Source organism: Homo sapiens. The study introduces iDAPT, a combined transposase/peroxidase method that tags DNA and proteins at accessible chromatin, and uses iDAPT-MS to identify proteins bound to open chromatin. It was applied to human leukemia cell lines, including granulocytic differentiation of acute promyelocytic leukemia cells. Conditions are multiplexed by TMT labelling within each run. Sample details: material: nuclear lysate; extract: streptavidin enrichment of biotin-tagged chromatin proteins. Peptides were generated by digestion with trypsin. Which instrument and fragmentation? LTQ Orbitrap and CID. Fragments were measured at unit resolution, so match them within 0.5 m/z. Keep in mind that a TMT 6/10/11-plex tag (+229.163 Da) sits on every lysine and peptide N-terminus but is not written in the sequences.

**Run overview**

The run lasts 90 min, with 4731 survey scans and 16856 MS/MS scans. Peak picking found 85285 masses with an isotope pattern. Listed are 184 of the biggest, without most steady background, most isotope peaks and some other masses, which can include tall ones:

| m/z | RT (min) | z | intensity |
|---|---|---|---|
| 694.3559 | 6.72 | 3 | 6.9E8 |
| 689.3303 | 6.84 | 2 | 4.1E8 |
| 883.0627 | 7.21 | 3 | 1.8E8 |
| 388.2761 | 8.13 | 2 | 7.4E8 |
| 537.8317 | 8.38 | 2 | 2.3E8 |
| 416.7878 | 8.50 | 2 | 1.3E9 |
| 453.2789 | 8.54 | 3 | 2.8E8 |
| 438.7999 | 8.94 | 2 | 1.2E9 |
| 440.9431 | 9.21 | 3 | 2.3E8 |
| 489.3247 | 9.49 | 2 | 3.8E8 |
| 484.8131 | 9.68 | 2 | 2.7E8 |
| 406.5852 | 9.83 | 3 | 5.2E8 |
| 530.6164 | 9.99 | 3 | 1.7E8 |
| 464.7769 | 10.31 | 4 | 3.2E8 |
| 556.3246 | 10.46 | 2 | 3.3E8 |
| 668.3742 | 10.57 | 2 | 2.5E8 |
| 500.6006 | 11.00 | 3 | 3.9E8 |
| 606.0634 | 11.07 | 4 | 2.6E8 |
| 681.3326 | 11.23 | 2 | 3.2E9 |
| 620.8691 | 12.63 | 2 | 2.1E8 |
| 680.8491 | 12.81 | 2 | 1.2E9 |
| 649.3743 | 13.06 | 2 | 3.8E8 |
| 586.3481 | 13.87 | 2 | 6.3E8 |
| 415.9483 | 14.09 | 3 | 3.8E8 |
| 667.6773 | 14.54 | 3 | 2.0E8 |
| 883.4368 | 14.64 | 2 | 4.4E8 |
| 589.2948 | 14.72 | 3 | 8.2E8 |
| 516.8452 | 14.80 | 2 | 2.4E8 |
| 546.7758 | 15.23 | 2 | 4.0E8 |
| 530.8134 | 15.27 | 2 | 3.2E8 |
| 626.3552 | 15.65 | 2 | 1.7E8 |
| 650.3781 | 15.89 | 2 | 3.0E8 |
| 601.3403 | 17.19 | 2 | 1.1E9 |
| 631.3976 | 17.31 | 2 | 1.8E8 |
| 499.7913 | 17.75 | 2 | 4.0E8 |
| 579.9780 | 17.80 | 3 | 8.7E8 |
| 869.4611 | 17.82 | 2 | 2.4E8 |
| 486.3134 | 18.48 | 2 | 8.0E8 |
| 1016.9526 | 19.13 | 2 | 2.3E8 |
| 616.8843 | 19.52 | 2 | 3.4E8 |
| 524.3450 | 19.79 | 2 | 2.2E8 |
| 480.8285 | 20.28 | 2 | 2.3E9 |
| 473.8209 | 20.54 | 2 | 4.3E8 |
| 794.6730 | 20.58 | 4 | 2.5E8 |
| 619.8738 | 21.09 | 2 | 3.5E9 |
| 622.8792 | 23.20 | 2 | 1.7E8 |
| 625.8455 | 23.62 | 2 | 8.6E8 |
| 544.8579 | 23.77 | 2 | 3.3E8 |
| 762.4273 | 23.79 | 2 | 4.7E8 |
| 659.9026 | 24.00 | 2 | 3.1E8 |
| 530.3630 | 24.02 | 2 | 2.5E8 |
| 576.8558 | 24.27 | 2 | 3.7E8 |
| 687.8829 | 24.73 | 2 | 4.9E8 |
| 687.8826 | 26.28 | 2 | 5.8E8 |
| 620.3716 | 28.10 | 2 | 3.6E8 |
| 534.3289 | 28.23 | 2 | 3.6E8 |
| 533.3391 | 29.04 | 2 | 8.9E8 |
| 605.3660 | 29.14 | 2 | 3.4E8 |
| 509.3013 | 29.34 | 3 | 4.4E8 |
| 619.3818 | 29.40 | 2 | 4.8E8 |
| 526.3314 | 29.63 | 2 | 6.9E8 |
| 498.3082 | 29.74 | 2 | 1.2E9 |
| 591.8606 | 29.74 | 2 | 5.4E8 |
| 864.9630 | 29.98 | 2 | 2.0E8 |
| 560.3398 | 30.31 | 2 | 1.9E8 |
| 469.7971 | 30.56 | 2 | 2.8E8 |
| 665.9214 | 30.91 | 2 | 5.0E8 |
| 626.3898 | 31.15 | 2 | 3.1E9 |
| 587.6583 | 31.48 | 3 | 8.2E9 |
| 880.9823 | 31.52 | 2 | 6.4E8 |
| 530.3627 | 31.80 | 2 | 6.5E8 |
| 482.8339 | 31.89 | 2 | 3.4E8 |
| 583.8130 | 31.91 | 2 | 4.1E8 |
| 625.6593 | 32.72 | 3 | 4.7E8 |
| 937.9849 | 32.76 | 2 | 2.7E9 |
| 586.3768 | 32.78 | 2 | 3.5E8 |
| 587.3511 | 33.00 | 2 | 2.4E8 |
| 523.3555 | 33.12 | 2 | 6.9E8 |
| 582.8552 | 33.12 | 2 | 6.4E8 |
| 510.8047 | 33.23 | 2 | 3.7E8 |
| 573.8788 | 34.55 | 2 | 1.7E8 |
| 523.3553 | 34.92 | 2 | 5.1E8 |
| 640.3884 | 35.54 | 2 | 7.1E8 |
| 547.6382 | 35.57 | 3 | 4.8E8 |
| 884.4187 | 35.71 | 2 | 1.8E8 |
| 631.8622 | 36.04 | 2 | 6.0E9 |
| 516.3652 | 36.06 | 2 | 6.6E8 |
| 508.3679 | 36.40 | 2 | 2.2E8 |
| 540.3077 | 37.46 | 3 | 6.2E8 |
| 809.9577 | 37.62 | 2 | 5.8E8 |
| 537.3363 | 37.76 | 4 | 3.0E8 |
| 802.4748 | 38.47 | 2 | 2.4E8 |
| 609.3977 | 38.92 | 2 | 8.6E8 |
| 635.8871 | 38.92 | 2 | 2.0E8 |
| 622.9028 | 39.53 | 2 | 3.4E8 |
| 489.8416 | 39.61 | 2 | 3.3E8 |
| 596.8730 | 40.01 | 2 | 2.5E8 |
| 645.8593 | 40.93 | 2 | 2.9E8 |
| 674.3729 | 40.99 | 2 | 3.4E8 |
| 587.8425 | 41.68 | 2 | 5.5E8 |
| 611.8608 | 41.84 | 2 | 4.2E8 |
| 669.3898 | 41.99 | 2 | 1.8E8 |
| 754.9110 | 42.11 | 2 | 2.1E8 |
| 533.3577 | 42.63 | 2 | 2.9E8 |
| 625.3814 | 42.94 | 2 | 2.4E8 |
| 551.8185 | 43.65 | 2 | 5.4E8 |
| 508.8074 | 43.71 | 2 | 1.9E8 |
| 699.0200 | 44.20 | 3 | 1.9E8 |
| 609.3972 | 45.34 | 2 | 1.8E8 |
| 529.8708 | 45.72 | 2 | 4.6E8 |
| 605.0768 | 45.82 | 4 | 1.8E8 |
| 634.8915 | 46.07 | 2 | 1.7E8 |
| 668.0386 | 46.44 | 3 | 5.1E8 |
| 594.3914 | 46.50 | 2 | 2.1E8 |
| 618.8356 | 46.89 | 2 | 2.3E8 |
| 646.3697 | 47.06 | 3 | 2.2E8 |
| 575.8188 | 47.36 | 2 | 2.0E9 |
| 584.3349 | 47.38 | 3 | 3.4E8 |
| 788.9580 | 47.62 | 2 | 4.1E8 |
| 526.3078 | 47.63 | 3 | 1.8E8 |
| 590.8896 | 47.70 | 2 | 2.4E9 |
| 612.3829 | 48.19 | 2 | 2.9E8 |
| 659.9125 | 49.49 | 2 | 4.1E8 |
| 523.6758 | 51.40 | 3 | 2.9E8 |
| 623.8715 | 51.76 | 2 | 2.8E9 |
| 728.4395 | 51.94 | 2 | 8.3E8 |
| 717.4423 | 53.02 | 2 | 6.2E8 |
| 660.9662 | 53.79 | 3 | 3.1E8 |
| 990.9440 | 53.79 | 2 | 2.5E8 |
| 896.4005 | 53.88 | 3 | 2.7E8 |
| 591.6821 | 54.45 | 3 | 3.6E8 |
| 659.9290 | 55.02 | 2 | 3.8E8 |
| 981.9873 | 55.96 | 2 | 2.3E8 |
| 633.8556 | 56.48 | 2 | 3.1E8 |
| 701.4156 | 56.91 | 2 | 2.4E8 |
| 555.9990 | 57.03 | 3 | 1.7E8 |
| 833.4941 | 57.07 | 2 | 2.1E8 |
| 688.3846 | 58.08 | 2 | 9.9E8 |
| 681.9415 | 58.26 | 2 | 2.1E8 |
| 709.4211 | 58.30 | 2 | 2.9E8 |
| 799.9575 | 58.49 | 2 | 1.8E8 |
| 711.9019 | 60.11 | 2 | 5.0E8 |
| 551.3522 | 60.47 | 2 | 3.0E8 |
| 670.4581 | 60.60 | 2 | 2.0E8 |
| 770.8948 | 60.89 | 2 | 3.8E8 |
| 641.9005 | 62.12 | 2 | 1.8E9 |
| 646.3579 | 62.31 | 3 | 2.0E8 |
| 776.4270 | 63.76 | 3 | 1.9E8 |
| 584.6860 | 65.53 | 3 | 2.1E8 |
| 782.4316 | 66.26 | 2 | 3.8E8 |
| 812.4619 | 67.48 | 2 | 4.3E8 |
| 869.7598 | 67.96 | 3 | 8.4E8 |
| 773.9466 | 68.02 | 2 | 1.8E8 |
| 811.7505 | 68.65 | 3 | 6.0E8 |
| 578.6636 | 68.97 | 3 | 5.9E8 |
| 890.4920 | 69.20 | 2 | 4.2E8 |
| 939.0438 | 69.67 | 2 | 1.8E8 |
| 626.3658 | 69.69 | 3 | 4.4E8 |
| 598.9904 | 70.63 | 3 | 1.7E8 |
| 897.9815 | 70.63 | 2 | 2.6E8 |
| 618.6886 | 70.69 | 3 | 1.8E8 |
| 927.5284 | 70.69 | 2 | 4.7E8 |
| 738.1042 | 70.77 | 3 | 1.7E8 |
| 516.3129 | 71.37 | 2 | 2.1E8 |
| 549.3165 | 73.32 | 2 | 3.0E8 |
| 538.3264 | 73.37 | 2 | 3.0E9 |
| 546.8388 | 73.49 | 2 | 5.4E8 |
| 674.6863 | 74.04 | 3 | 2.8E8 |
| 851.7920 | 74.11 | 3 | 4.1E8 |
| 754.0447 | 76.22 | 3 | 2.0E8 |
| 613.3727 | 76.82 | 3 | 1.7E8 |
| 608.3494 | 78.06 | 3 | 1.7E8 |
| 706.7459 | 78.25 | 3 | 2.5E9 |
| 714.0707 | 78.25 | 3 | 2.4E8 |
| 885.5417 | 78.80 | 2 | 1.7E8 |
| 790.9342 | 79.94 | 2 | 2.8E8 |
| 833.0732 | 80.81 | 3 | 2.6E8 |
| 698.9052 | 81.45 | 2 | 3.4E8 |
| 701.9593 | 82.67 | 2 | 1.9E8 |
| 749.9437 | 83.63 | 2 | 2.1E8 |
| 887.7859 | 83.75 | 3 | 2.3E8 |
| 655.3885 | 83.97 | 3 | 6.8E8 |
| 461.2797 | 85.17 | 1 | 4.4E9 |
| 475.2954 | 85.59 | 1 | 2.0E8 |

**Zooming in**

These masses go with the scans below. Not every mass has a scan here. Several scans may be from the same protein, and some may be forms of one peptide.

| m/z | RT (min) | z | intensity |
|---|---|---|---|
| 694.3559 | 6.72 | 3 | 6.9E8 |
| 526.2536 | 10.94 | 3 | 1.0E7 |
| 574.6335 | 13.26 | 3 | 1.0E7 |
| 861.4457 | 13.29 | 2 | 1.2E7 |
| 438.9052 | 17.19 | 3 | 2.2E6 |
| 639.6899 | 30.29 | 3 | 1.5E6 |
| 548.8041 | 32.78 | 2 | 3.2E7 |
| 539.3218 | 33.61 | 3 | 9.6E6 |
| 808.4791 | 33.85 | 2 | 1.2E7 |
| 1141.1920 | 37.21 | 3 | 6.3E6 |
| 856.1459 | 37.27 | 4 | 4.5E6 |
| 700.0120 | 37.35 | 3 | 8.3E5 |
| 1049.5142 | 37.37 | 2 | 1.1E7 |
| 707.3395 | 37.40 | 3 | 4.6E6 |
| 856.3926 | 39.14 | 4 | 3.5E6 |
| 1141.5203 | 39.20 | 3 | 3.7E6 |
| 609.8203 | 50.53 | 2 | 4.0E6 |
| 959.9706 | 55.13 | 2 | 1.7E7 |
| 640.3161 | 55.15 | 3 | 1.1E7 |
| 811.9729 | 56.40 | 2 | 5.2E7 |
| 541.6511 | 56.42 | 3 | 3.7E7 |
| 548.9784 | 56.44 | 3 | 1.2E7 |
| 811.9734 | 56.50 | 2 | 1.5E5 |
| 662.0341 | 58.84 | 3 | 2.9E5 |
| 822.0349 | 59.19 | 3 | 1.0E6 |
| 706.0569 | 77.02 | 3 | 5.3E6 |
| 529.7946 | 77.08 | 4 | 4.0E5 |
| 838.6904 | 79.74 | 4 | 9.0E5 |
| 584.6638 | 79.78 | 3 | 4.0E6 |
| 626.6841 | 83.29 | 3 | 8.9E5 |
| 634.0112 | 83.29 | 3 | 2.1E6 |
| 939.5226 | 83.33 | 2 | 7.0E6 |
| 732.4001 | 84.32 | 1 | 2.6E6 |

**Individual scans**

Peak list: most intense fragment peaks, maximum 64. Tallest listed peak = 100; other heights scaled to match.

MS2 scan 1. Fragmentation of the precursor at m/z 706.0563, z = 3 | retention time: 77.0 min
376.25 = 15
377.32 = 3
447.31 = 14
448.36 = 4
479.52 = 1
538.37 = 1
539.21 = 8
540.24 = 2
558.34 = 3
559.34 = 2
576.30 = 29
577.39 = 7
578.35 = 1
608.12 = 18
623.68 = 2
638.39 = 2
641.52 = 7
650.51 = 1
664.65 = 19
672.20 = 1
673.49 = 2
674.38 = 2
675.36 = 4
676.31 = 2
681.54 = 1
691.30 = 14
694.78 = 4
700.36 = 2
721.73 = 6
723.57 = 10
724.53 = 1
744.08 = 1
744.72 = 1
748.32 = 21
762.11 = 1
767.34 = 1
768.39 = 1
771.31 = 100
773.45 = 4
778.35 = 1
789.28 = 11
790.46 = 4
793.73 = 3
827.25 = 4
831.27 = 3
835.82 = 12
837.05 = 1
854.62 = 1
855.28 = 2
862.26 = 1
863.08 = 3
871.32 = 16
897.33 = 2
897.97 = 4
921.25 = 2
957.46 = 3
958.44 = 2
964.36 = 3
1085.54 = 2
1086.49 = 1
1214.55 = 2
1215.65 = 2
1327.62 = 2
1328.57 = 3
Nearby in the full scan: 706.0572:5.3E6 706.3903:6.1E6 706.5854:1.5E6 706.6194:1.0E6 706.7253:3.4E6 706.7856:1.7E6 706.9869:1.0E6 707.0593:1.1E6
Fragment ions: 376.25 is y1; 377.32 is y1 M+1; 447.31 is y2; 448.36 is y2 M+1; 558.34 is y3-H2O; 559.34 is y3-H2O M+1; 576.30 is y3; 577.39 is y3 M+1; 608.12 is b7 2+; 673.49 is y9 2+; 675.36 is y4; 676.31 is y4 M+1; 771.31 is b4 or b10 2+; 789.28 is y5; 790.46 is y5 M+1; 835.82 is b11 2+; 871.32 is b12 2+; 957.46 is b5; 958.44 is b5 M+1; 1085.54 is b6; 1086.49 is b6 M+1; 1214.55 is b7; 1327.62 is b8
Best hit: WQQVWQEINVEAK, probability 99%
From: Katanin p60 ATPase-containing subunit A1 (KATNA1, O75449)

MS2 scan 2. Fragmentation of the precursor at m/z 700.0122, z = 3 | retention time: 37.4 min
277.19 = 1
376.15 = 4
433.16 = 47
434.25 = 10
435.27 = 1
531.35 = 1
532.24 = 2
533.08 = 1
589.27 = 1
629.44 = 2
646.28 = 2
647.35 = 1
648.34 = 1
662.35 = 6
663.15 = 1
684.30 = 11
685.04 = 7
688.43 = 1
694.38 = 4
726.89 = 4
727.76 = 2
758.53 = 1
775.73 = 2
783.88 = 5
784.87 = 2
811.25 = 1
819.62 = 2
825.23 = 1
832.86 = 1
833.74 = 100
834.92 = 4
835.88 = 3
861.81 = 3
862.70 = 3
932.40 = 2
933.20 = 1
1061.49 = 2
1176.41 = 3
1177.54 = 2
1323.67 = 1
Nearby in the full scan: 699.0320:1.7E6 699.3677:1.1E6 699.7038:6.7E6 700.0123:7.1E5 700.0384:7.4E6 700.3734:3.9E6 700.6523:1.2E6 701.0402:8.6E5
Fragment ions: 376.15 is y1; 433.16 is y2; 434.25 is y2 M+1; 532.24 is y3; 646.28 is y4; 662.35 is b9 2+; 726.89 is b10 2+; 783.88 is b11 2+; 833.74 is b12 2+; 861.81 is b13 2+; 1061.49 is b7; 1176.41 is b8; 1177.54 is b8 M+1
Best hit: IESDEEEDFENVGK, probability 99%
From: Remodeling and spacing factor 1 (RSF1, Q96T23)

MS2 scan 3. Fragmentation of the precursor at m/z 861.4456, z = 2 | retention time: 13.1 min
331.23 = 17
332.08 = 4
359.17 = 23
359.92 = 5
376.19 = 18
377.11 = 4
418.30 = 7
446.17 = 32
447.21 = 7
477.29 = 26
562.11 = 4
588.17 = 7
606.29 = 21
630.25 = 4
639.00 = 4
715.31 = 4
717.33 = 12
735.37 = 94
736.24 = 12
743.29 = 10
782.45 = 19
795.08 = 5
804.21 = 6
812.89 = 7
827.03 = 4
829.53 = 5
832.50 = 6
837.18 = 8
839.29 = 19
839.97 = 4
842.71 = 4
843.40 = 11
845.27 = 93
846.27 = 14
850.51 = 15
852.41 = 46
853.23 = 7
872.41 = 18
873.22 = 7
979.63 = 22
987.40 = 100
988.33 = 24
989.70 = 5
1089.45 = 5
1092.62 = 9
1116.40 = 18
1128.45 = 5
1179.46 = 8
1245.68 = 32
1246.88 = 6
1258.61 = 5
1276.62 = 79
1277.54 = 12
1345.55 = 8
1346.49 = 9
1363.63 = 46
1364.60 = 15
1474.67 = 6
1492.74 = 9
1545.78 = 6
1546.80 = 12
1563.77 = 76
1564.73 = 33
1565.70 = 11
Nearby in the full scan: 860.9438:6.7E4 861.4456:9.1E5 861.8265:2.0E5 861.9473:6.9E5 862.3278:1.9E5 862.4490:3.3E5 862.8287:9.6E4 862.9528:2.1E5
Fragment ions: 331.23 is a1; 359.17 is b1; 376.19 is y1; 377.11 is y1 M+1; 418.30 is a2; 446.17 is b2; 447.21 is b2 M+1; 477.29 is y2; 606.29 is y3; 630.25 is b4; 639.00 is y9 2+; 715.31 is a5; 717.33 is y4-H2O; 735.37 is y4; 736.24 is y4 M+1; 743.29 is b5; 832.50 is y5-H2O; 850.51 is y5; 852.41 is precursor-H2O 2+; 872.41 is b6; 873.22 is b6 M+1; 979.63 is y6; 987.40 is b7; 988.33 is b7 M+1; 1092.62 is y7; 1116.40 is b8; 1179.46 is y8; 1245.68 is b9; 1246.88 is b9 M+1; 1258.61 is y9-H2O; 1276.62 is y9; 1277.54 is y9 M+1; 1345.55 is y10-H2O; 1346.49 is b10; 1363.63 is y10; 1364.60 is y10 M+1
Best hit: ESPSLEDEETK, probability 99%
From: Remodeling and spacing factor 1 (RSF1, Q96T23)

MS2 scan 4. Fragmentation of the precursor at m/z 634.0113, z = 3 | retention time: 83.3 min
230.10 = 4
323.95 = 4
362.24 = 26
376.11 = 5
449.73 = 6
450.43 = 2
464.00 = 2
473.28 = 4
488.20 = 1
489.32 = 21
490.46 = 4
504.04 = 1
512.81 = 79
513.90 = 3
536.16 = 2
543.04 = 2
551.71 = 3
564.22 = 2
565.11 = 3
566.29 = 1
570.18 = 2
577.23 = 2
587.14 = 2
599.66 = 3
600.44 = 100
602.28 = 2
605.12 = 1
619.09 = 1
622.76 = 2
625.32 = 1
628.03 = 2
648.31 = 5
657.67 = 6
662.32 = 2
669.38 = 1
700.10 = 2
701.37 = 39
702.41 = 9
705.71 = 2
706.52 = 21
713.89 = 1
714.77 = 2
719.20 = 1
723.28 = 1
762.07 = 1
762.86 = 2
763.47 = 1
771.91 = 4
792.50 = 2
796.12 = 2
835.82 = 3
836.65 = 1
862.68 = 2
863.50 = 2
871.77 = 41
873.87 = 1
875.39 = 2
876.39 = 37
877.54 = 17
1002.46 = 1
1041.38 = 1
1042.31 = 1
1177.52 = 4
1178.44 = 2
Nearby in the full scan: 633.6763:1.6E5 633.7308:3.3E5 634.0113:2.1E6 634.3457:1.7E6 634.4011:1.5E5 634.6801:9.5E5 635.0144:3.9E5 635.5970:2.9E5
Fragment ions: no assignments
Best hit: no peptide assigned

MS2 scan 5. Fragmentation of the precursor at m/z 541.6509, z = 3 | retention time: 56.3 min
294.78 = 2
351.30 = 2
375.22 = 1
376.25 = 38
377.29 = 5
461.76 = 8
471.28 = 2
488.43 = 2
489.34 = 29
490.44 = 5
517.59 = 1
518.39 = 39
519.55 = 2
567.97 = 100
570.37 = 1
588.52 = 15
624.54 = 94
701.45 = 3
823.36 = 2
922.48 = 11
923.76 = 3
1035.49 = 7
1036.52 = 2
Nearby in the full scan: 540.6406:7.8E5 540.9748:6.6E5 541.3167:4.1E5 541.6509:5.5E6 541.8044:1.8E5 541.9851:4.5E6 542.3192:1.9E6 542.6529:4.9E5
Fragment ions: 351.30 is y4 2+; 376.25 is y1; 377.29 is y1 M+1; 461.76 is b6 2+; 489.34 is y2; 490.44 is y2 M+1; 518.39 is b7 2+; 567.97 is b8 2+; 588.52 is y3; 624.54 is b9 2+; 701.45 is y4; 823.36 is b5; 922.48 is b6; 1035.49 is b7; 1036.52 is b7 M+1
Best hit: EEGDYVLVLK, probability 99%
From: Malectin (MLEC, Q14165)

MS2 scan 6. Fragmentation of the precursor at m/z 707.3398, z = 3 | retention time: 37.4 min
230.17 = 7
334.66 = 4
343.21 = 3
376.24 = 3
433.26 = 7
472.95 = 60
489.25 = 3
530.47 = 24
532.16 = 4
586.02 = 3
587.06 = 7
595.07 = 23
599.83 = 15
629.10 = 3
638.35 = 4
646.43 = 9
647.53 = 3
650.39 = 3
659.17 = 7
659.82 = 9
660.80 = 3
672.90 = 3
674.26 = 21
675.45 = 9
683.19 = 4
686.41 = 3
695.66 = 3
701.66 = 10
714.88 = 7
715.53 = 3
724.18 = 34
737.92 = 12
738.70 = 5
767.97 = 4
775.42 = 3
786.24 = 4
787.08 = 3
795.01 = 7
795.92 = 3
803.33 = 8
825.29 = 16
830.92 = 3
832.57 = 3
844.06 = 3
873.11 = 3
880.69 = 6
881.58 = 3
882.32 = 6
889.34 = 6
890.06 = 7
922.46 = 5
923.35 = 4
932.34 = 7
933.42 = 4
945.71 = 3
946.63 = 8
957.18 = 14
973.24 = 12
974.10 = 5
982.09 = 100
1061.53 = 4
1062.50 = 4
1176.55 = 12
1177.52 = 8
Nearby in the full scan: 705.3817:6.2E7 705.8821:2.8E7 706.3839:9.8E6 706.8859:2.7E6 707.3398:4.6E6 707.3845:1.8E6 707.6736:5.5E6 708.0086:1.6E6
Compared with scan 2, this peptide measures about 21.98 Da heavier. Shared peaks include that scan's b7, y1, y2 and y4. Shifted by that mass, divided by the ion's charge: scan 2's b10 2+ to 737.92.
Fragment ions: 343.21 is b1; 376.24 is y1; 433.26 is y2; 530.47 is y7 2+; 595.07 is y8 2+; 599.83 is b8 2+; 646.43 is y4; 647.53 is y4 M+1; 659.17 is y9 2+; 674.26 is b4; 675.45 is b4 M+1; 701.66 is precursor-H2O 3+; 724.18 is y10 2+; 737.92 is b10 2+; 775.42 is y5; 803.33 is b5; 825.29 is y12 2+; 889.34 is y13 2+; 922.46 is y6; 932.34 is b6; 933.42 is b6 M+1; 1061.53 is b7
Best hit: IESDEEEDFENVGK with a sodium ion in place of a proton (+21.982 Da) (unlocalised), probability 90%
From: Remodeling and spacing factor 1 (RSF1, Q96T23)

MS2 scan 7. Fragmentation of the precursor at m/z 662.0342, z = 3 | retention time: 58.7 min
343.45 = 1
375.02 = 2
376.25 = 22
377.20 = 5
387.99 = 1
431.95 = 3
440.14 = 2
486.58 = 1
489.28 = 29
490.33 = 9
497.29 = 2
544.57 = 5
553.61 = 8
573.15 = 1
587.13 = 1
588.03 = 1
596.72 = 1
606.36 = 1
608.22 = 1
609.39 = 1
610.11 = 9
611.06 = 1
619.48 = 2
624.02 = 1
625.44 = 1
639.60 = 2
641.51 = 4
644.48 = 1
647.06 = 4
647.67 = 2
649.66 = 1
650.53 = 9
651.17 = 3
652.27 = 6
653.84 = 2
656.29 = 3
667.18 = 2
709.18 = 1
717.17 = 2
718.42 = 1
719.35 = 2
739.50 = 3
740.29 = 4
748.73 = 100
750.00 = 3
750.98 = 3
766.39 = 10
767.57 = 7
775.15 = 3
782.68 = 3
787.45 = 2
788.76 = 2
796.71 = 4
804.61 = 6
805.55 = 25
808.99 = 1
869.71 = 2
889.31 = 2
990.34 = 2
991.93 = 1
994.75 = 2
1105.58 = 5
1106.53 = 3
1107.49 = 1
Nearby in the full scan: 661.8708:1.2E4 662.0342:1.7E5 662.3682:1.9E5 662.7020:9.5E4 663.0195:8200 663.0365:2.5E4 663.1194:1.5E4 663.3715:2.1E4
Fragment ions: 376.25 is y1; 377.20 is b1; 489.28 is y2; 490.33 is y2 M+1; 610.11 is b9 2+; 652.27 is y3; 748.73 is b11 2+; 766.39 is y4; 804.61 is y12 2+; 1105.58 is b8; 1106.53 is b8 M+1
Best hit: FNNLGNTDINYIK, probability 99%
From: Ubiquitin carboxyl-terminal hydrolase 15 (USP15, Q9Y4E8)

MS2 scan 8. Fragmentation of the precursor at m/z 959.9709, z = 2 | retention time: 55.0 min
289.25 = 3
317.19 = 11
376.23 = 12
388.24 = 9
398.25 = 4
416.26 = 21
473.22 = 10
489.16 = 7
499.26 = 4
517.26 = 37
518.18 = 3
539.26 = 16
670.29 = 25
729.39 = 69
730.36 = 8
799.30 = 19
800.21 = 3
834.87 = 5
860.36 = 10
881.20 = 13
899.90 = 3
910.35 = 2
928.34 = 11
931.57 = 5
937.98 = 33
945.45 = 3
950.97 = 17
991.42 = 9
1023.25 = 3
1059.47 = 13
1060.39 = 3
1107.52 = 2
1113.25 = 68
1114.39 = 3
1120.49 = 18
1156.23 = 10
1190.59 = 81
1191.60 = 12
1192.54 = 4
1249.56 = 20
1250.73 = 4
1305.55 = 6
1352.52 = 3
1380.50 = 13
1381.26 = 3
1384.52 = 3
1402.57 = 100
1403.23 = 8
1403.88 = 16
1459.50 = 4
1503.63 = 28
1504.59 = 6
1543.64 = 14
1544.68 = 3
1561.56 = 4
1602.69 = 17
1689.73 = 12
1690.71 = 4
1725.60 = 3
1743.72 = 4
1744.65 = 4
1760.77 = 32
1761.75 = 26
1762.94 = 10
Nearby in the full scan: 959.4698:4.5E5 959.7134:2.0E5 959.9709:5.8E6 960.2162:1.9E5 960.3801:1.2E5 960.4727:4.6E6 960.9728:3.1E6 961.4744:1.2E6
Fragment ions: 289.25 is a1; 317.19 is b1; 376.23 is y1; 388.24 is a2; 398.25 is b2-H2O; 416.26 is b2; 489.16 is a3; 499.26 is b3-H2O; 517.26 is b3; 518.18 is b3 M+1; 539.26 is y2; 670.29 is y3; 729.39 is b5; 730.36 is b5 M+1; 799.30 is y4; 800.21 is y4 M+1; 860.36 is b6; 910.35 is y5-H2O; 928.34 is y5; 950.97 is precursor-H2O 2+; 991.42 is b7; 1059.47 is y6; 1060.39 is y6 M+1; 1120.49 is b8; 1190.59 is y7; 1191.60 is y7 M+1; 1249.56 is b9; 1250.73 is b9 M+1; 1305.55 is y8; 1352.52 is a10; 1380.50 is b10; 1384.52 is y9-H2O; 1402.57 is y9; 1503.63 is y10; 1504.59 is y10 M+1; 1543.64 is b11; 1544.68 is b11 M+1; 1602.69 is y11
Best hit: SVTPDMMEEMYK, probability 99%
From: Large ribosomal subunit protein uL18 (RPL5, P46777)

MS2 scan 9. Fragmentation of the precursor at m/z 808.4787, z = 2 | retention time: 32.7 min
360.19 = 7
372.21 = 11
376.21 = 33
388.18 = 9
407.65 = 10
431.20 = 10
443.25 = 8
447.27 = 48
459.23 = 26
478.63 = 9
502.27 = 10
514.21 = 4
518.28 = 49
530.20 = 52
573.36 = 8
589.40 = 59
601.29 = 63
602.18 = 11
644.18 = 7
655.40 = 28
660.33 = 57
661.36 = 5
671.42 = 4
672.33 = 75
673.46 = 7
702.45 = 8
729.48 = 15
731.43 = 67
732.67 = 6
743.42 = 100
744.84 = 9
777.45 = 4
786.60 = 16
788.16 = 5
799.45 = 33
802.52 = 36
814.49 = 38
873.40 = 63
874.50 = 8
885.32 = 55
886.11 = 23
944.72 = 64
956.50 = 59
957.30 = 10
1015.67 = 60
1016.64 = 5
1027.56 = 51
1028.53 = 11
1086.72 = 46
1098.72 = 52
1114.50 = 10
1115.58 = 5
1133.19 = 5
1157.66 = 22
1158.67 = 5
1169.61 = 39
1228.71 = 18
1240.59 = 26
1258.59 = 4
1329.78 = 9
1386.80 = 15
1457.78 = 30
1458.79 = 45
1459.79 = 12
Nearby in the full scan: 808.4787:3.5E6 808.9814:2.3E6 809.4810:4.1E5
Fragment ions: 360.19 is a2; 376.21 is y1; 388.18 is b2; 431.20 is a3; 447.27 is y2; 459.23 is b3; 502.27 is a4; 518.28 is y3; 530.20 is b4; 573.36 is a5; 589.40 is y4; 601.29 is b5; 602.18 is b5 M+1; 660.33 is y5; 661.36 is y5 M+1; 672.33 is b6; 673.46 is b6 M+1; 731.43 is y6; 743.42 is b7; 799.45 is precursor-H2O 2+; 802.52 is y7; 814.49 is b8; 873.40 is y8; 874.50 is y8 M+1; 885.32 is b9; 944.72 is y9; 956.50 is b10; 1015.67 is y10; 1016.64 is y10 M+1; 1027.56 is b11; 1028.53 is b11 M+1; 1086.72 is y11; 1098.72 is b12; 1157.66 is y12; 1158.67 is y12 M+1; 1169.61 is b13; 1228.71 is y13; 1240.59 is b14
Best hit: SAAAAAAAAAAAAAK, probability 99%
From: Homeobox protein HMX3 (HMX3, A6NHT5)

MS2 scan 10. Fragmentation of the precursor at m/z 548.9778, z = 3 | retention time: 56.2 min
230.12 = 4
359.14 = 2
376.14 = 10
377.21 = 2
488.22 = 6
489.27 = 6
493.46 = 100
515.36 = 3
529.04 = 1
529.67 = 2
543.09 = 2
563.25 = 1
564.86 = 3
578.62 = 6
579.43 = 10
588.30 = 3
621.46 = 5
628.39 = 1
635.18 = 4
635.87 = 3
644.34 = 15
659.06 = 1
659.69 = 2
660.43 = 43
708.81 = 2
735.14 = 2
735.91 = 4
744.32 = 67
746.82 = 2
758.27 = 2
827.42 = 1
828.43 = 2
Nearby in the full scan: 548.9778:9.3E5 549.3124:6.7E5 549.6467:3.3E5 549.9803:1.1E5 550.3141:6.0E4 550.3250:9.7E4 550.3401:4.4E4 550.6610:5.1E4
Fragment ions: no assignments
Best hit: unidentified

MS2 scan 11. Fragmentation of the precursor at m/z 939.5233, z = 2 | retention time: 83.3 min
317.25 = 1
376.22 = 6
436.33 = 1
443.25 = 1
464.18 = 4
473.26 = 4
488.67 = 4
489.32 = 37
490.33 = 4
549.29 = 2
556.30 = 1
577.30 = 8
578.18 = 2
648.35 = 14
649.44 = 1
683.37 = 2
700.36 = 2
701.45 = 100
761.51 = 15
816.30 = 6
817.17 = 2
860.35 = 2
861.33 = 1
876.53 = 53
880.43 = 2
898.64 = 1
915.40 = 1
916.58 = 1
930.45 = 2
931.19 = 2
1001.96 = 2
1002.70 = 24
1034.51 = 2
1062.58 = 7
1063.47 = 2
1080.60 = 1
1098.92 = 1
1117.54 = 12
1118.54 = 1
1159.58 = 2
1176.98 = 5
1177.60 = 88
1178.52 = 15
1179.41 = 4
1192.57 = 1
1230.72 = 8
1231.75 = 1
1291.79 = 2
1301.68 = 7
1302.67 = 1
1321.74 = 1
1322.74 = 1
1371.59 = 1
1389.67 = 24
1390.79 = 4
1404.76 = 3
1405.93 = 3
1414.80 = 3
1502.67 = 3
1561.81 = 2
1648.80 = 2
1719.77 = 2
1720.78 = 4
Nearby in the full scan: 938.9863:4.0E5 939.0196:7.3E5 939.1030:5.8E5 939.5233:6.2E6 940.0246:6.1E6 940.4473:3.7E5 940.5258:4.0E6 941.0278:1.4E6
Fragment ions: 376.22 is y1; 464.18 is b2; 489.32 is y2; 490.33 is y2 M+1; 549.29 is a3; 577.30 is b3; 578.18 is b3 M+1; 648.35 is b4; 649.44 is b4 M+1; 701.45 is y4; 761.51 is b5; 876.53 is b6; 930.45 is precursor-H2O 2+; 1002.70 is y6; 1062.58 is b7; 1063.47 is b7 M+1; 1117.54 is y7; 1118.54 is y7 M+1; 1159.58 is b8-H2O; 1177.60 is b8; 1178.52 is b8 M+1; 1230.72 is y8; 1231.75 is y8 M+1; 1301.68 is y9; 1302.67 is y9 M+1; 1389.67 is b10; 1390.79 is b10 M+1; 1414.80 is y10; 1502.67 is b11
Best hit: SFLALDWDPDLK, probability 99%
From: Ubiquitin carboxyl-terminal hydrolase 15 (USP15, Q9Y4E8)

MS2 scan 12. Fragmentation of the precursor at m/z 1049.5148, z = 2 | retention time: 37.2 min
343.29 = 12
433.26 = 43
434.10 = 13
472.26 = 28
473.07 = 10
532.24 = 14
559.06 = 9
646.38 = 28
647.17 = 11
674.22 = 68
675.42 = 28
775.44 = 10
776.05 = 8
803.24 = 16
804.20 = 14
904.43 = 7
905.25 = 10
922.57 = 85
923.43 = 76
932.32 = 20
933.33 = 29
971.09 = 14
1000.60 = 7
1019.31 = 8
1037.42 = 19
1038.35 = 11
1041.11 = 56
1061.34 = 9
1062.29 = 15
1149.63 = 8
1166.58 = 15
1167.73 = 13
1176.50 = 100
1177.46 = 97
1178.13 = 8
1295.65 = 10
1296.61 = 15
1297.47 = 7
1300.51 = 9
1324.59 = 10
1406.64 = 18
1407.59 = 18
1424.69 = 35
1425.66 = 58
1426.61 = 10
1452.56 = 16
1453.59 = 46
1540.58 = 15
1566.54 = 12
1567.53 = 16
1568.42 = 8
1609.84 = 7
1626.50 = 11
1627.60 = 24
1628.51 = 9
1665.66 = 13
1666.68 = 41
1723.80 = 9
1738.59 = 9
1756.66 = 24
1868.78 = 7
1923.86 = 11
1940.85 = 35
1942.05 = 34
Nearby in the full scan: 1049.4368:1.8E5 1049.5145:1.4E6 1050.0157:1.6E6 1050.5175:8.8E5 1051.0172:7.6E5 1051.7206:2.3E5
Same neutral mass as scan 2, at another charge and at about the same time. Shared peaks include scan 2's b7, b8, y2, y3 and y4.
Fragment ions: 343.29 is b1; 433.26 is y2; 434.10 is y2 M+1; 472.26 is b2; 473.07 is b2 M+1; 532.24 is y3; 646.38 is y4; 674.22 is b4; 775.44 is y5; 803.24 is b5; 922.57 is y6; 932.32 is b6; 1037.42 is y7; 1038.35 is y7 M+1; 1061.34 is b7; 1166.58 is y8; 1167.73 is y8 M+1; 1176.50 is b8; 1295.65 is y9; 1406.64 is y10-H2O; 1407.59 is y10-NH3; 1424.69 is y10; 1452.56 is b10; 1566.54 is b11; 1609.84 is y12-NH3; 1665.66 is b12
Best hit: IESDEEEDFENVGK, probability 99%
From: Remodeling and spacing factor 1 (RSF1, Q96T23)

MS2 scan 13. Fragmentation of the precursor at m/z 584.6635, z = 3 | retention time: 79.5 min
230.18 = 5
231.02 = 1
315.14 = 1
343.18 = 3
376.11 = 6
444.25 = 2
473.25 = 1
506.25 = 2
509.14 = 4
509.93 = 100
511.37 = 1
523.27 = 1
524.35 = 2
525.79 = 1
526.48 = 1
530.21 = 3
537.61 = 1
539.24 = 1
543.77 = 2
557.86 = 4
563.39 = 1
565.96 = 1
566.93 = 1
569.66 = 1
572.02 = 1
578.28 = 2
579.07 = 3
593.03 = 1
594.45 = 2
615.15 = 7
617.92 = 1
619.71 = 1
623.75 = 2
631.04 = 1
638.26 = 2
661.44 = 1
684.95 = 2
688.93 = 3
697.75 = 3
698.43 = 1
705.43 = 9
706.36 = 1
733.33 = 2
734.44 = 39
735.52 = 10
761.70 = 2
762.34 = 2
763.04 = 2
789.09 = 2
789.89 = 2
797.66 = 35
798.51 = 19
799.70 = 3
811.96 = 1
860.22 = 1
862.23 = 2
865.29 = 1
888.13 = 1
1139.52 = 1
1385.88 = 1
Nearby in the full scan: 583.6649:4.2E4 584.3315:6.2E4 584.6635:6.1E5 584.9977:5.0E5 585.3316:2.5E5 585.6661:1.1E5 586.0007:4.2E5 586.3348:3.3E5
Fragment ions: no assignments
Best hit: unassigned

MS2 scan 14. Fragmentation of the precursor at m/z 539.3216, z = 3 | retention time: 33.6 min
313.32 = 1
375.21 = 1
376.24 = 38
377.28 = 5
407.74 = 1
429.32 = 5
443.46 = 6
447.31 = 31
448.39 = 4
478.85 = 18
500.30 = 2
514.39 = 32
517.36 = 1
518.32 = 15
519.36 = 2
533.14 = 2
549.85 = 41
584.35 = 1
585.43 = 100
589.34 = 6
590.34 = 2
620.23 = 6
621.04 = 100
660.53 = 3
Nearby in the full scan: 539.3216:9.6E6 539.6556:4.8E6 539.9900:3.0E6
Same neutral mass as scan 9, at another charge. Recurring here: scan 9's y1, y2, y3, y4 and y5.
Fragment ions: 376.24 is y1; 377.28 is y1 M+1; 429.32 is y2-H2O; 443.46 is b9 2+; 447.31 is y2; 448.39 is y2 M+1; 478.85 is b10 2+; 500.30 is y3-H2O; 514.39 is b11 2+; 518.32 is y3; 519.36 is y3 M+1; 549.85 is b12 2+; 585.43 is b13 2+; 589.34 is y4; 590.34 is y4 M+1; 621.04 is b14 2+; 660.53 is y5
Best hit: SAAAAAAAAAAAAAK, probability 90%
From: Homeobox protein HMX3 (HMX3, A6NHT5)

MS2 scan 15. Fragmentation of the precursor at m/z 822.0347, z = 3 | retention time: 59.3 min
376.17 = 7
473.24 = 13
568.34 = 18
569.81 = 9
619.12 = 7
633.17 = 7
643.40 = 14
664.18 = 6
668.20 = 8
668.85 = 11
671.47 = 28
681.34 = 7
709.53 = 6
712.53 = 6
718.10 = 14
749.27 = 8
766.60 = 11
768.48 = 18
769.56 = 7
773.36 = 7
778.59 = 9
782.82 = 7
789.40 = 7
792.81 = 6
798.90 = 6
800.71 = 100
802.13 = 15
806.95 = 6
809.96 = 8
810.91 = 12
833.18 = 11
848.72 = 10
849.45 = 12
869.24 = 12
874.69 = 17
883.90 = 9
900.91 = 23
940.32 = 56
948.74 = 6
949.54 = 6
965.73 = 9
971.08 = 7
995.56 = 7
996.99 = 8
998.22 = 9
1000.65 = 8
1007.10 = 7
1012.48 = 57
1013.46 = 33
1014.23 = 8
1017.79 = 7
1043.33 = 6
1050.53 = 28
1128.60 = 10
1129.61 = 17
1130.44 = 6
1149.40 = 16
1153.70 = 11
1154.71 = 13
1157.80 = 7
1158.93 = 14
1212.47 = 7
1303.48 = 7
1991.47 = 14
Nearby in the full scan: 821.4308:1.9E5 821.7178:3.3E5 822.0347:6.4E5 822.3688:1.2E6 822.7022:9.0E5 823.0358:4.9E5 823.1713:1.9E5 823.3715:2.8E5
Fragment ions: 568.34 is y5; 671.47 is b4; 681.34 is y6; 768.48 is y7; 769.56 is y7 M+1; 789.40 is b12-H2O 2+; 800.71 is b5; 869.24 is y8; 940.32 is b15-H2O 2+; 995.56 is b7-NH3; 1012.48 is b7; 1013.46 is b7 M+1; 1129.61 is y10; 1130.44 is y10 M+1; 1149.40 is b19-H2O 2+
Best hit: AQIEEPDPPEMETSLDSSEM, probability 90%
From: Remodeling and spacing factor 1 (RSF1, Q96T23)

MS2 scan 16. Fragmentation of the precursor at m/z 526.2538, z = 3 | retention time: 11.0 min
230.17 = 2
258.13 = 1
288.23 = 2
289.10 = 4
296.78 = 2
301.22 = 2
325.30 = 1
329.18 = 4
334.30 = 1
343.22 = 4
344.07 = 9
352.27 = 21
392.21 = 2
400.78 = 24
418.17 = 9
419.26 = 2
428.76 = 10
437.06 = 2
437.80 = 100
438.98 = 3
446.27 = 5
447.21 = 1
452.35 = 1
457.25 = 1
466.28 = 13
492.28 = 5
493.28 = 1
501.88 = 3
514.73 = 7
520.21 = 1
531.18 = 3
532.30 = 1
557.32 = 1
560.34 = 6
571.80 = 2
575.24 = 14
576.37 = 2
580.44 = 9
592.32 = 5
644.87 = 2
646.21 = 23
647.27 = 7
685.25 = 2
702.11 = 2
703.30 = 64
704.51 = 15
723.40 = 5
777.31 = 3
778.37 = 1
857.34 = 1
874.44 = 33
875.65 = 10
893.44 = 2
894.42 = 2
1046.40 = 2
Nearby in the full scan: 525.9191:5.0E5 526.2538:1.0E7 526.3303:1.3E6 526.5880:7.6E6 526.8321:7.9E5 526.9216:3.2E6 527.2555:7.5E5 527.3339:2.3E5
Fragment ions: 289.10 is y2; 352.27 is b4 2+; 400.78 is b5 2+; 418.17 is y3; 419.26 is y3 M+1; 428.76 is y7-H2O 2+; 437.80 is y7 2+; 446.27 is b2; 447.21 is b2 M+1; 466.28 is b6 2+; 501.88 is y8 2+; 514.73 is b7-H2O 2+; 531.18 is y4; 532.30 is y4 M+1; 575.24 is b3; 576.37 is b3 M+1; 580.44 is b8 2+; 644.87 is b9 2+; 646.21 is y5; 647.27 is y5 M+1; 703.30 is b4; 777.31 is y6; 778.37 is y6 M+1; 874.44 is y7; 1046.40 is b7
Best hit: SEEQPMDLENR, probability 99%
From: Remodeling and spacing factor 1 (RSF1, Q96T23)

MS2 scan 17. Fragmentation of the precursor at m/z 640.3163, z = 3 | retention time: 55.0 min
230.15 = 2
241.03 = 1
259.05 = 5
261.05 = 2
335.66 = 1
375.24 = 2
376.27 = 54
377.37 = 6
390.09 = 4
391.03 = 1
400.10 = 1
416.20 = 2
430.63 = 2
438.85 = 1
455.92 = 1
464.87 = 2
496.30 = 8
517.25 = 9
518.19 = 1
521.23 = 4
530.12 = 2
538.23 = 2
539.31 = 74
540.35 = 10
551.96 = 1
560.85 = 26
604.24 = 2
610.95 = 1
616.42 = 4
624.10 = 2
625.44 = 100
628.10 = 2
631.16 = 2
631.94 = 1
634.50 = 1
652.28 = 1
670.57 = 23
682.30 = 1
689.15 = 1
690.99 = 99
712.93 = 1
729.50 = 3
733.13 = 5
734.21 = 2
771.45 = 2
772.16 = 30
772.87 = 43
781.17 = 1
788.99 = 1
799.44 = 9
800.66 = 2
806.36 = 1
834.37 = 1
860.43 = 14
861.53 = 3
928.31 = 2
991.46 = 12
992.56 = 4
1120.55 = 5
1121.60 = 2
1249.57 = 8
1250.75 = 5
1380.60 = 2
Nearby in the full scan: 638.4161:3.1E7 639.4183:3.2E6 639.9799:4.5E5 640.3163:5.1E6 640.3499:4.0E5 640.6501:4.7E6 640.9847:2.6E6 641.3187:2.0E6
Same neutral mass as scan 8, at another charge and at about the same time. The peaks in common include scan 8's b7, b8, b9, b10, y1, y2, y3 and y4.
Fragment ions: 376.27 is y1; 377.37 is y1 M+1; 464.87 is y5 2+; 496.30 is b7 2+; 517.25 is b3; 518.19 is b3 M+1; 539.31 is y2; 540.35 is y2 M+1; 560.85 is b8 2+; 616.42 is b9-H2O 2+; 625.44 is b9 2+; 670.57 is y3; 690.99 is b10 2+; 729.50 is b5; 772.16 is b11 2+; 799.44 is y4; 860.43 is b6; 861.53 is b6 M+1; 991.46 is b7; 992.56 is b7 M+1; 1120.55 is b8; 1121.60 is b8 M+1; 1249.57 is b9; 1250.75 is b9 M+1; 1380.60 is b10
Best hit: SVTPDMMEEMYK, probability 99%
From: Large ribosomal subunit protein uL18 (RPL5, P46777)

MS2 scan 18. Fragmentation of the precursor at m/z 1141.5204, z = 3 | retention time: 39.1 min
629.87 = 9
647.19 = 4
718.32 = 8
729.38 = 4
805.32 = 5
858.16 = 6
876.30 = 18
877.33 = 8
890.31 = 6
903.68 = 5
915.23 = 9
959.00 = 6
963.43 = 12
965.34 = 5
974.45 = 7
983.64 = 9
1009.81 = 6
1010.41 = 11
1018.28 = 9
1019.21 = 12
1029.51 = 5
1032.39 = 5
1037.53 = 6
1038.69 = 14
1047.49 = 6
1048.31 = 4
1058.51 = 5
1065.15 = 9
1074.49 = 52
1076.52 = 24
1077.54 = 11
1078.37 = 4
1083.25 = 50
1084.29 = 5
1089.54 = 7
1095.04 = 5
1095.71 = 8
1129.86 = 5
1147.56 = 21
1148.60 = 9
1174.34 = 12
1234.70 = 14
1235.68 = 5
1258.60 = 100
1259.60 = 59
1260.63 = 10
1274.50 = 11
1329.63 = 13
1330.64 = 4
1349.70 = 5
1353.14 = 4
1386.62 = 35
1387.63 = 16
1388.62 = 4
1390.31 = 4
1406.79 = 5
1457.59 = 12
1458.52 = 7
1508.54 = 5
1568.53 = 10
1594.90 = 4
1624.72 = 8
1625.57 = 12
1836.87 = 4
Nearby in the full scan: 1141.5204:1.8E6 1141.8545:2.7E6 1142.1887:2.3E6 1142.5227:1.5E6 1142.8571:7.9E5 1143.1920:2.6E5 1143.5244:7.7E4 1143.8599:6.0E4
Fragment ions: 629.87 is y10 2+; 647.19 is b4; 718.32 is b5; 729.38 is y13 2+; 805.32 is b6; 876.30 is b7; 877.33 is b7 M+1; 915.23 is y17 2+; 963.43 is b8; 974.45 is b19-H2O 2+; 983.64 is b19 2+; 1010.41 is b20-H2O 2+ or b20-NH3 2+; 1019.21 is b20 2+; 1032.39 is y8; 1037.53 is y20 2+; 1038.69 is b21-H2O 2+; 1047.49 is b21 2+; 1058.51 is b9-H2O; 1074.49 is b22-H2O 2+; 1076.52 is b9; 1077.54 is b9 M+1; 1083.25 is b22 2+; 1095.04 is y21 2+; 1147.56 is b10; 1148.60 is b10 M+1; 1174.34 is y23 2+; 1234.70 is b11; 1235.68 is b11 M+1; 1258.60 is y10; 1259.60 is y10 M+1; 1274.50 is y25 2+; 1329.63 is y11; 1330.64 is y11 M+1; 1349.70 is b12; 1353.14 is y27 2+; 1386.62 is y12; 1387.63 is y12 M+1; 1457.59 is y13; 1458.52 is y13 M+1; 1568.53 is b30 2+; 1624.72 is b31 2+; 1836.87 is b18
Best hit: DNSTASASLASN(deam)GTSGGQEAGAPEEEEDELLR, probability 90%
From: Remodeling and spacing factor 1 (RSF1, Q96T23)

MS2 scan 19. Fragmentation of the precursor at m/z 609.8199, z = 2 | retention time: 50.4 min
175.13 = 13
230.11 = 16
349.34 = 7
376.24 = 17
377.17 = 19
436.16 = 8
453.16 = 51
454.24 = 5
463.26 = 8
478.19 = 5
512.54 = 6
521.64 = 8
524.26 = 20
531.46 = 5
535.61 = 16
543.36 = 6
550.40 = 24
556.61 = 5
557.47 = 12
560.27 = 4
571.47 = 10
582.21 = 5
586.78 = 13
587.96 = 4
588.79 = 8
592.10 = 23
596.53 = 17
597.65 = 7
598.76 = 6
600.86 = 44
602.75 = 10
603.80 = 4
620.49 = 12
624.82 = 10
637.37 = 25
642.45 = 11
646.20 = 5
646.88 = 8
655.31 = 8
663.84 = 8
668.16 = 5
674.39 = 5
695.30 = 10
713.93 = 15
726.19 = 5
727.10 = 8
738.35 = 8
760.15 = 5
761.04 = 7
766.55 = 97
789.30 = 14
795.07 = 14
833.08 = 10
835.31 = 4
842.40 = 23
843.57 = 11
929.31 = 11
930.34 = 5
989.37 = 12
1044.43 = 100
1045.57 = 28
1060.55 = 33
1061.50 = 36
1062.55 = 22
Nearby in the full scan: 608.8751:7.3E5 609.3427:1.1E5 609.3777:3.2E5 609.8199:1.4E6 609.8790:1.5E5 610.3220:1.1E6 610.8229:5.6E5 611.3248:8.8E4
Fragment ions: 175.13 is y1; 349.34 is a1; 377.17 is b1; 436.16 is y3-NH3; 453.16 is y3; 454.24 is y3 M+1; 524.26 is b2; 582.21 is y4; 600.86 is precursor-H2O 2+; 637.37 is b3; 695.30 is y5; 738.35 is a4; 766.55 is b4; 842.40 is y6; 843.57 is y6 M+1; 1044.43 is b6; 1045.57 is b6 M+1
Best hit: FFLEYDR, probability 99%
From: Activating molecule in BECN1-regulated autophagy protein 1 (AMBRA1, Q9C0C7)

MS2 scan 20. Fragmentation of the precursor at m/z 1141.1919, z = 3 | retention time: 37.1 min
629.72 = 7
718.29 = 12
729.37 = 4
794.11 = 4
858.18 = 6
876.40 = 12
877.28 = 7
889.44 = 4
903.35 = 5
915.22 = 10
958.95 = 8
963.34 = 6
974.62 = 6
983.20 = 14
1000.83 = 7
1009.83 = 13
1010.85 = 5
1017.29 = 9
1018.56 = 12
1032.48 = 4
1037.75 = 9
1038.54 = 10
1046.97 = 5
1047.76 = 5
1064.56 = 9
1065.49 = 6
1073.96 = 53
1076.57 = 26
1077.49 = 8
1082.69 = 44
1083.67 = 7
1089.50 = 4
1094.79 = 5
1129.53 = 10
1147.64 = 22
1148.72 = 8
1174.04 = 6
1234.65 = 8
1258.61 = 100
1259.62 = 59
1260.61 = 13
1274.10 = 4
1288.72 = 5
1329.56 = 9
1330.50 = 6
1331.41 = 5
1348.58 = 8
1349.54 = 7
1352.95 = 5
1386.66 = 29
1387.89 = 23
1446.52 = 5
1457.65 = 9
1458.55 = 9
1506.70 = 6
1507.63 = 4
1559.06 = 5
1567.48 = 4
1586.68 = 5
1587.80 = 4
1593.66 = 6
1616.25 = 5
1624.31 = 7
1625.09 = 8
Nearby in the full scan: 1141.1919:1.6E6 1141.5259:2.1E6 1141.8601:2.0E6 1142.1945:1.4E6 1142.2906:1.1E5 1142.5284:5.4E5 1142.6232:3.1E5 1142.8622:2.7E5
Compared with scan 18, this peptide measures about 0.99 Da lighter. Recurring here: that scan's y8, y10, y10 2+, y11, y12, y13, y13 2+ and y17 2+.
Fragment ions: 629.72 is y10 2+; 718.29 is b5; 729.37 is y13 2+; 876.40 is b7; 877.28 is b7 M+1; 903.35 is y7; 915.22 is y17 2+; 963.34 is b8; 983.20 is b19 2+; 1018.56 is b20 2+; 1032.48 is y8; 1046.97 is b21 2+; 1073.96 is b22-H2O 2+; 1076.57 is b9; 1077.49 is b9 M+1; 1082.69 is b22 2+; 1147.64 is b10; 1148.72 is b10 M+1; 1234.65 is b11; 1258.61 is y10; 1259.62 is y10 M+1; 1329.56 is y11; 1330.50 is y11 M+1; 1348.58 is b12; 1349.54 is b12 M+1; 1386.66 is y12; 1446.52 is b28 2+; 1457.65 is y13; 1458.55 is y13 M+1; 1506.70 is b14; 1507.63 is b14 M+1; 1586.68 is y14; 1587.80 is y14 M+1; 1593.66 is b15; 1624.31 is b31 2+
Best hit: DNSTASASLASNGTSGGQEAGAPEEEEDELLR, probability 99%
From: Remodeling and spacing factor 1 (RSF1, Q96T23)

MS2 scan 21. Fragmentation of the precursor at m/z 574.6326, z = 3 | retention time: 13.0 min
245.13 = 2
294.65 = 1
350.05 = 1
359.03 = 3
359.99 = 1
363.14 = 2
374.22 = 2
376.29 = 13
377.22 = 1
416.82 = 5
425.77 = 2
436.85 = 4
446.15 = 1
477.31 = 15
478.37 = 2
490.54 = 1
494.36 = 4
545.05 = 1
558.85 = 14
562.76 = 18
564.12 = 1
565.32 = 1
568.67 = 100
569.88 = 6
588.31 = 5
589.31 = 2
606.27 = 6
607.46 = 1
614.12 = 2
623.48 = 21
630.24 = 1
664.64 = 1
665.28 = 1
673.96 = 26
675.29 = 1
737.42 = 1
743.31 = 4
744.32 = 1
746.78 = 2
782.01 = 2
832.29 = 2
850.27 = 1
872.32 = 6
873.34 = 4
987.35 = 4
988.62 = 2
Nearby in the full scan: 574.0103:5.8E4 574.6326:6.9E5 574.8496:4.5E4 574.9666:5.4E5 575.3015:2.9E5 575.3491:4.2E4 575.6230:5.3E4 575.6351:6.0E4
Same neutral mass as scan 3, in a different charge state and at about the same time. Shared peaks include scan 3's b1, b5, b6, b7, y1, y2 and y3.
Fragment ions: 359.03 is b1; 376.29 is y1; 377.22 is y1 M+1; 416.82 is y5-H2O 2+; 425.77 is y5 2+; 436.85 is b6 2+; 477.31 is y2; 478.37 is y2 M+1; 494.36 is b7 2+; 558.85 is b8 2+; 568.67 is precursor-H2O 3+; 588.31 is y3-H2O; 589.31 is y3-H2O M+1; 606.27 is y3; 607.46 is y3 M+1; 614.12 is b9-H2O 2+; 623.48 is b9 2+; 673.96 is b10 2+; 743.31 is b5; 744.32 is b5 M+1; 832.29 is y5-H2O; 872.32 is b6; 873.34 is b6 M+1; 987.35 is b7
Best hit: ESPSLEDEETK, probability 99%
From: Remodeling and spacing factor 1 (RSF1, Q96T23)

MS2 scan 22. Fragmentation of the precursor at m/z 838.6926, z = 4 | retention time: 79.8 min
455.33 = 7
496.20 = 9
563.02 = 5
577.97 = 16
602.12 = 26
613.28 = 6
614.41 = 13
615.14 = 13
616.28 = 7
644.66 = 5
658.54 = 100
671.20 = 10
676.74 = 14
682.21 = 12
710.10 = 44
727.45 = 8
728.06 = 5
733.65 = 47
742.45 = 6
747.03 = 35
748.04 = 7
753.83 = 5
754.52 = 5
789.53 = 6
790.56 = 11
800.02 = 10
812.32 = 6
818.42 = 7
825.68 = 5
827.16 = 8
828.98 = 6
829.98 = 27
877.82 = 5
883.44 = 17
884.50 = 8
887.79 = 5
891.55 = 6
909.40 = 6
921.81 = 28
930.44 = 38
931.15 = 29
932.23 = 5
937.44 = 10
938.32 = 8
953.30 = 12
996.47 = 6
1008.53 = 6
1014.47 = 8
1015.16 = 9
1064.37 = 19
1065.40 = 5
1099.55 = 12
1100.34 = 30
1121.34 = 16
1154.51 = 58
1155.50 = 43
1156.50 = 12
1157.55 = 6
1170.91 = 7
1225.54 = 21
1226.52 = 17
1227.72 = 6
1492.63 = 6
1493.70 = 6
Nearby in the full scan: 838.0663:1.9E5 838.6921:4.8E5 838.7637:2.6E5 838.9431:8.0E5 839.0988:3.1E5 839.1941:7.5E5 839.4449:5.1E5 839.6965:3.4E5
Fragment ions: 455.33 is b7 2+; 496.20 is y4; 577.97 is y9 2+; 602.12 is b10 2+; 613.28 is y10 2+; 614.41 is b4; 658.54 is b11 2+; 682.21 is y5; 742.45 is b13 2+; 747.03 is y13 2+; 790.56 is y14 2+; 800.02 is b14 2+; 812.32 is y6-NH3; 891.55 is b7-H2O; 909.40 is b7; 930.44 is b17 2+; 1014.47 is b19 2+; 1064.37 is b20 2+; 1099.55 is b21 2+; 1154.51 is y9; 1155.50 is y9 M+1; 1225.54 is y10; 1226.52 is y10 M+1; 1492.63 is y13; 1493.70 is y13 M+1
Best hit: AVTLHSAPPVLPADSSSPAVAPDLFWGTYR, probability 90%
From: Mannosyl-oligosaccharide glucosidase (MOGS, Q13724)

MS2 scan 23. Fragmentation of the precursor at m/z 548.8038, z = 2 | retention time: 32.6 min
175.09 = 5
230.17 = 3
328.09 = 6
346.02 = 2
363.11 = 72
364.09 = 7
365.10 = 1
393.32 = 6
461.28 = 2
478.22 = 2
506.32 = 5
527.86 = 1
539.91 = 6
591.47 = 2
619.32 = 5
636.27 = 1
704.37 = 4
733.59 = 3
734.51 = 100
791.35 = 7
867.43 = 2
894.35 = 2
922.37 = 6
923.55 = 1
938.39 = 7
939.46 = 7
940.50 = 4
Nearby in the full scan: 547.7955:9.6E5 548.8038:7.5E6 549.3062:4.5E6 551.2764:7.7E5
Fragment ions: 175.09 is y1; 363.11 is y3; 364.09 is y3 M+1; 393.32 is b1; 506.32 is b2; 539.91 is precursor-H2O 2+; 619.32 is b3; 704.37 is y6; 734.51 is b4; 791.35 is b5; 922.37 is b6; 923.55 is b6 M+1
Best hit: YLLDGMR, probability 99%
From: Ubiquitin carboxyl-terminal hydrolase 16 (USP16, Q9Y5T5)

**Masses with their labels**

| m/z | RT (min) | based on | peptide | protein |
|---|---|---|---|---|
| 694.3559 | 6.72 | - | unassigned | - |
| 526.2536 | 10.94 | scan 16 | SEEQPMDLENR | RSF1 |
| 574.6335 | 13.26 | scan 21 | ESPSLEDEETK | RSF1 |
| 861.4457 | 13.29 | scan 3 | ESPSLEDEETK | RSF1 |
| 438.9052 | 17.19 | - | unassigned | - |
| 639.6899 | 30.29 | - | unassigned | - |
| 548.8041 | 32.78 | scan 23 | YLLDGMR | USP16 |
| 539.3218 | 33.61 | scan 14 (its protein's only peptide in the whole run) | SAAAAAAAAAAAAAK | HMX3 (rests on one peptide) |
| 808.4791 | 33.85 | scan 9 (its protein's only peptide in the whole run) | SAAAAAAAAAAAAAK | HMX3 (rests on one peptide) |
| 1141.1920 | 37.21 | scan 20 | DNSTASASLASNGTSGGQEAGAPEEEEDELLR | RSF1 |
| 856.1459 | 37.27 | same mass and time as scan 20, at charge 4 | DNSTASASLASNGTSGGQEAGAPEEEEDELLR | RSF1 |
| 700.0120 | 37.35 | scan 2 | IESDEEEDFENVGK | RSF1 |
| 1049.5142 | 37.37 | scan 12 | IESDEEEDFENVGK | RSF1 |
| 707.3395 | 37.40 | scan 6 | IESDEEEDFENVGK with a sodium ion in place of a proton (+21.982 Da); the site is not settled | RSF1 |
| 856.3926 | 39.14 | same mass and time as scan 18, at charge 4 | DNSTASASLASN(deam)GTSGGQEAGAPEEEEDELLR | RSF1 |
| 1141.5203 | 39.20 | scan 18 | DNSTASASLASN(deam)GTSGGQEAGAPEEEEDELLR | RSF1 |
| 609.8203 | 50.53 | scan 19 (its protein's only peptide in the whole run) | FFLEYDR | AMBRA1 (rests on one peptide) |
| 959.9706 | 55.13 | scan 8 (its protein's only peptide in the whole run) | SVTPDMMEEMYK | RPL5 (rests on one peptide) |
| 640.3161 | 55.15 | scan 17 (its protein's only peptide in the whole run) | SVTPDMMEEMYK | RPL5 (rests on one peptide) |
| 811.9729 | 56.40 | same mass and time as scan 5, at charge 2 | EEGDYVLVLK | MLEC |
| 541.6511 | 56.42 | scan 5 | EEGDYVLVLK | MLEC |
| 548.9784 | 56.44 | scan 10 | unassigned | - |
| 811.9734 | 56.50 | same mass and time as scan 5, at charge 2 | EEGDYVLVLK | MLEC |
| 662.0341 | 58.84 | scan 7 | FNNLGNTDINYIK | USP15 |
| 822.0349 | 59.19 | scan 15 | AQIEEPDPPEMETSLDSSEM | RSF1 |
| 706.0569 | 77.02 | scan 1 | WQQVWQEINVEAK | KATNA1 |
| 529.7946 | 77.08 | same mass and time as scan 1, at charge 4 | WQQVWQEINVEAK | KATNA1 |
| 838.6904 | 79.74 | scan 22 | AVTLHSAPPVLPADSSSPAVAPDLFWGTYR | MOGS |
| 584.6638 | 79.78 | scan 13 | unassigned | - |
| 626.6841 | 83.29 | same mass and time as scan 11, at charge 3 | SFLALDWDPDLK | USP15 |
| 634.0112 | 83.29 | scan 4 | unassigned | - |
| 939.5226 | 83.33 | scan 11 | SFLALDWDPDLK | USP15 |
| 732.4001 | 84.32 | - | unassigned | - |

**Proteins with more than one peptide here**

- Scans 2, 3, 6, 12, 15, 16, 18, 20 and 21: 5 peptides of Remodeling and spacing factor 1 (RSF1, Q96T23). These scans cover residues 226-236, 255-265, 527-546, 1343-1356 and 1396-1427 of its 1441 residues.
- Scans 7 and 11: 2 peptides of Ubiquitin carboxyl-terminal hydrolase 15 (USP15, Q9Y4E8). These scans cover residues 716-728 and 747-758 of its 981 residues.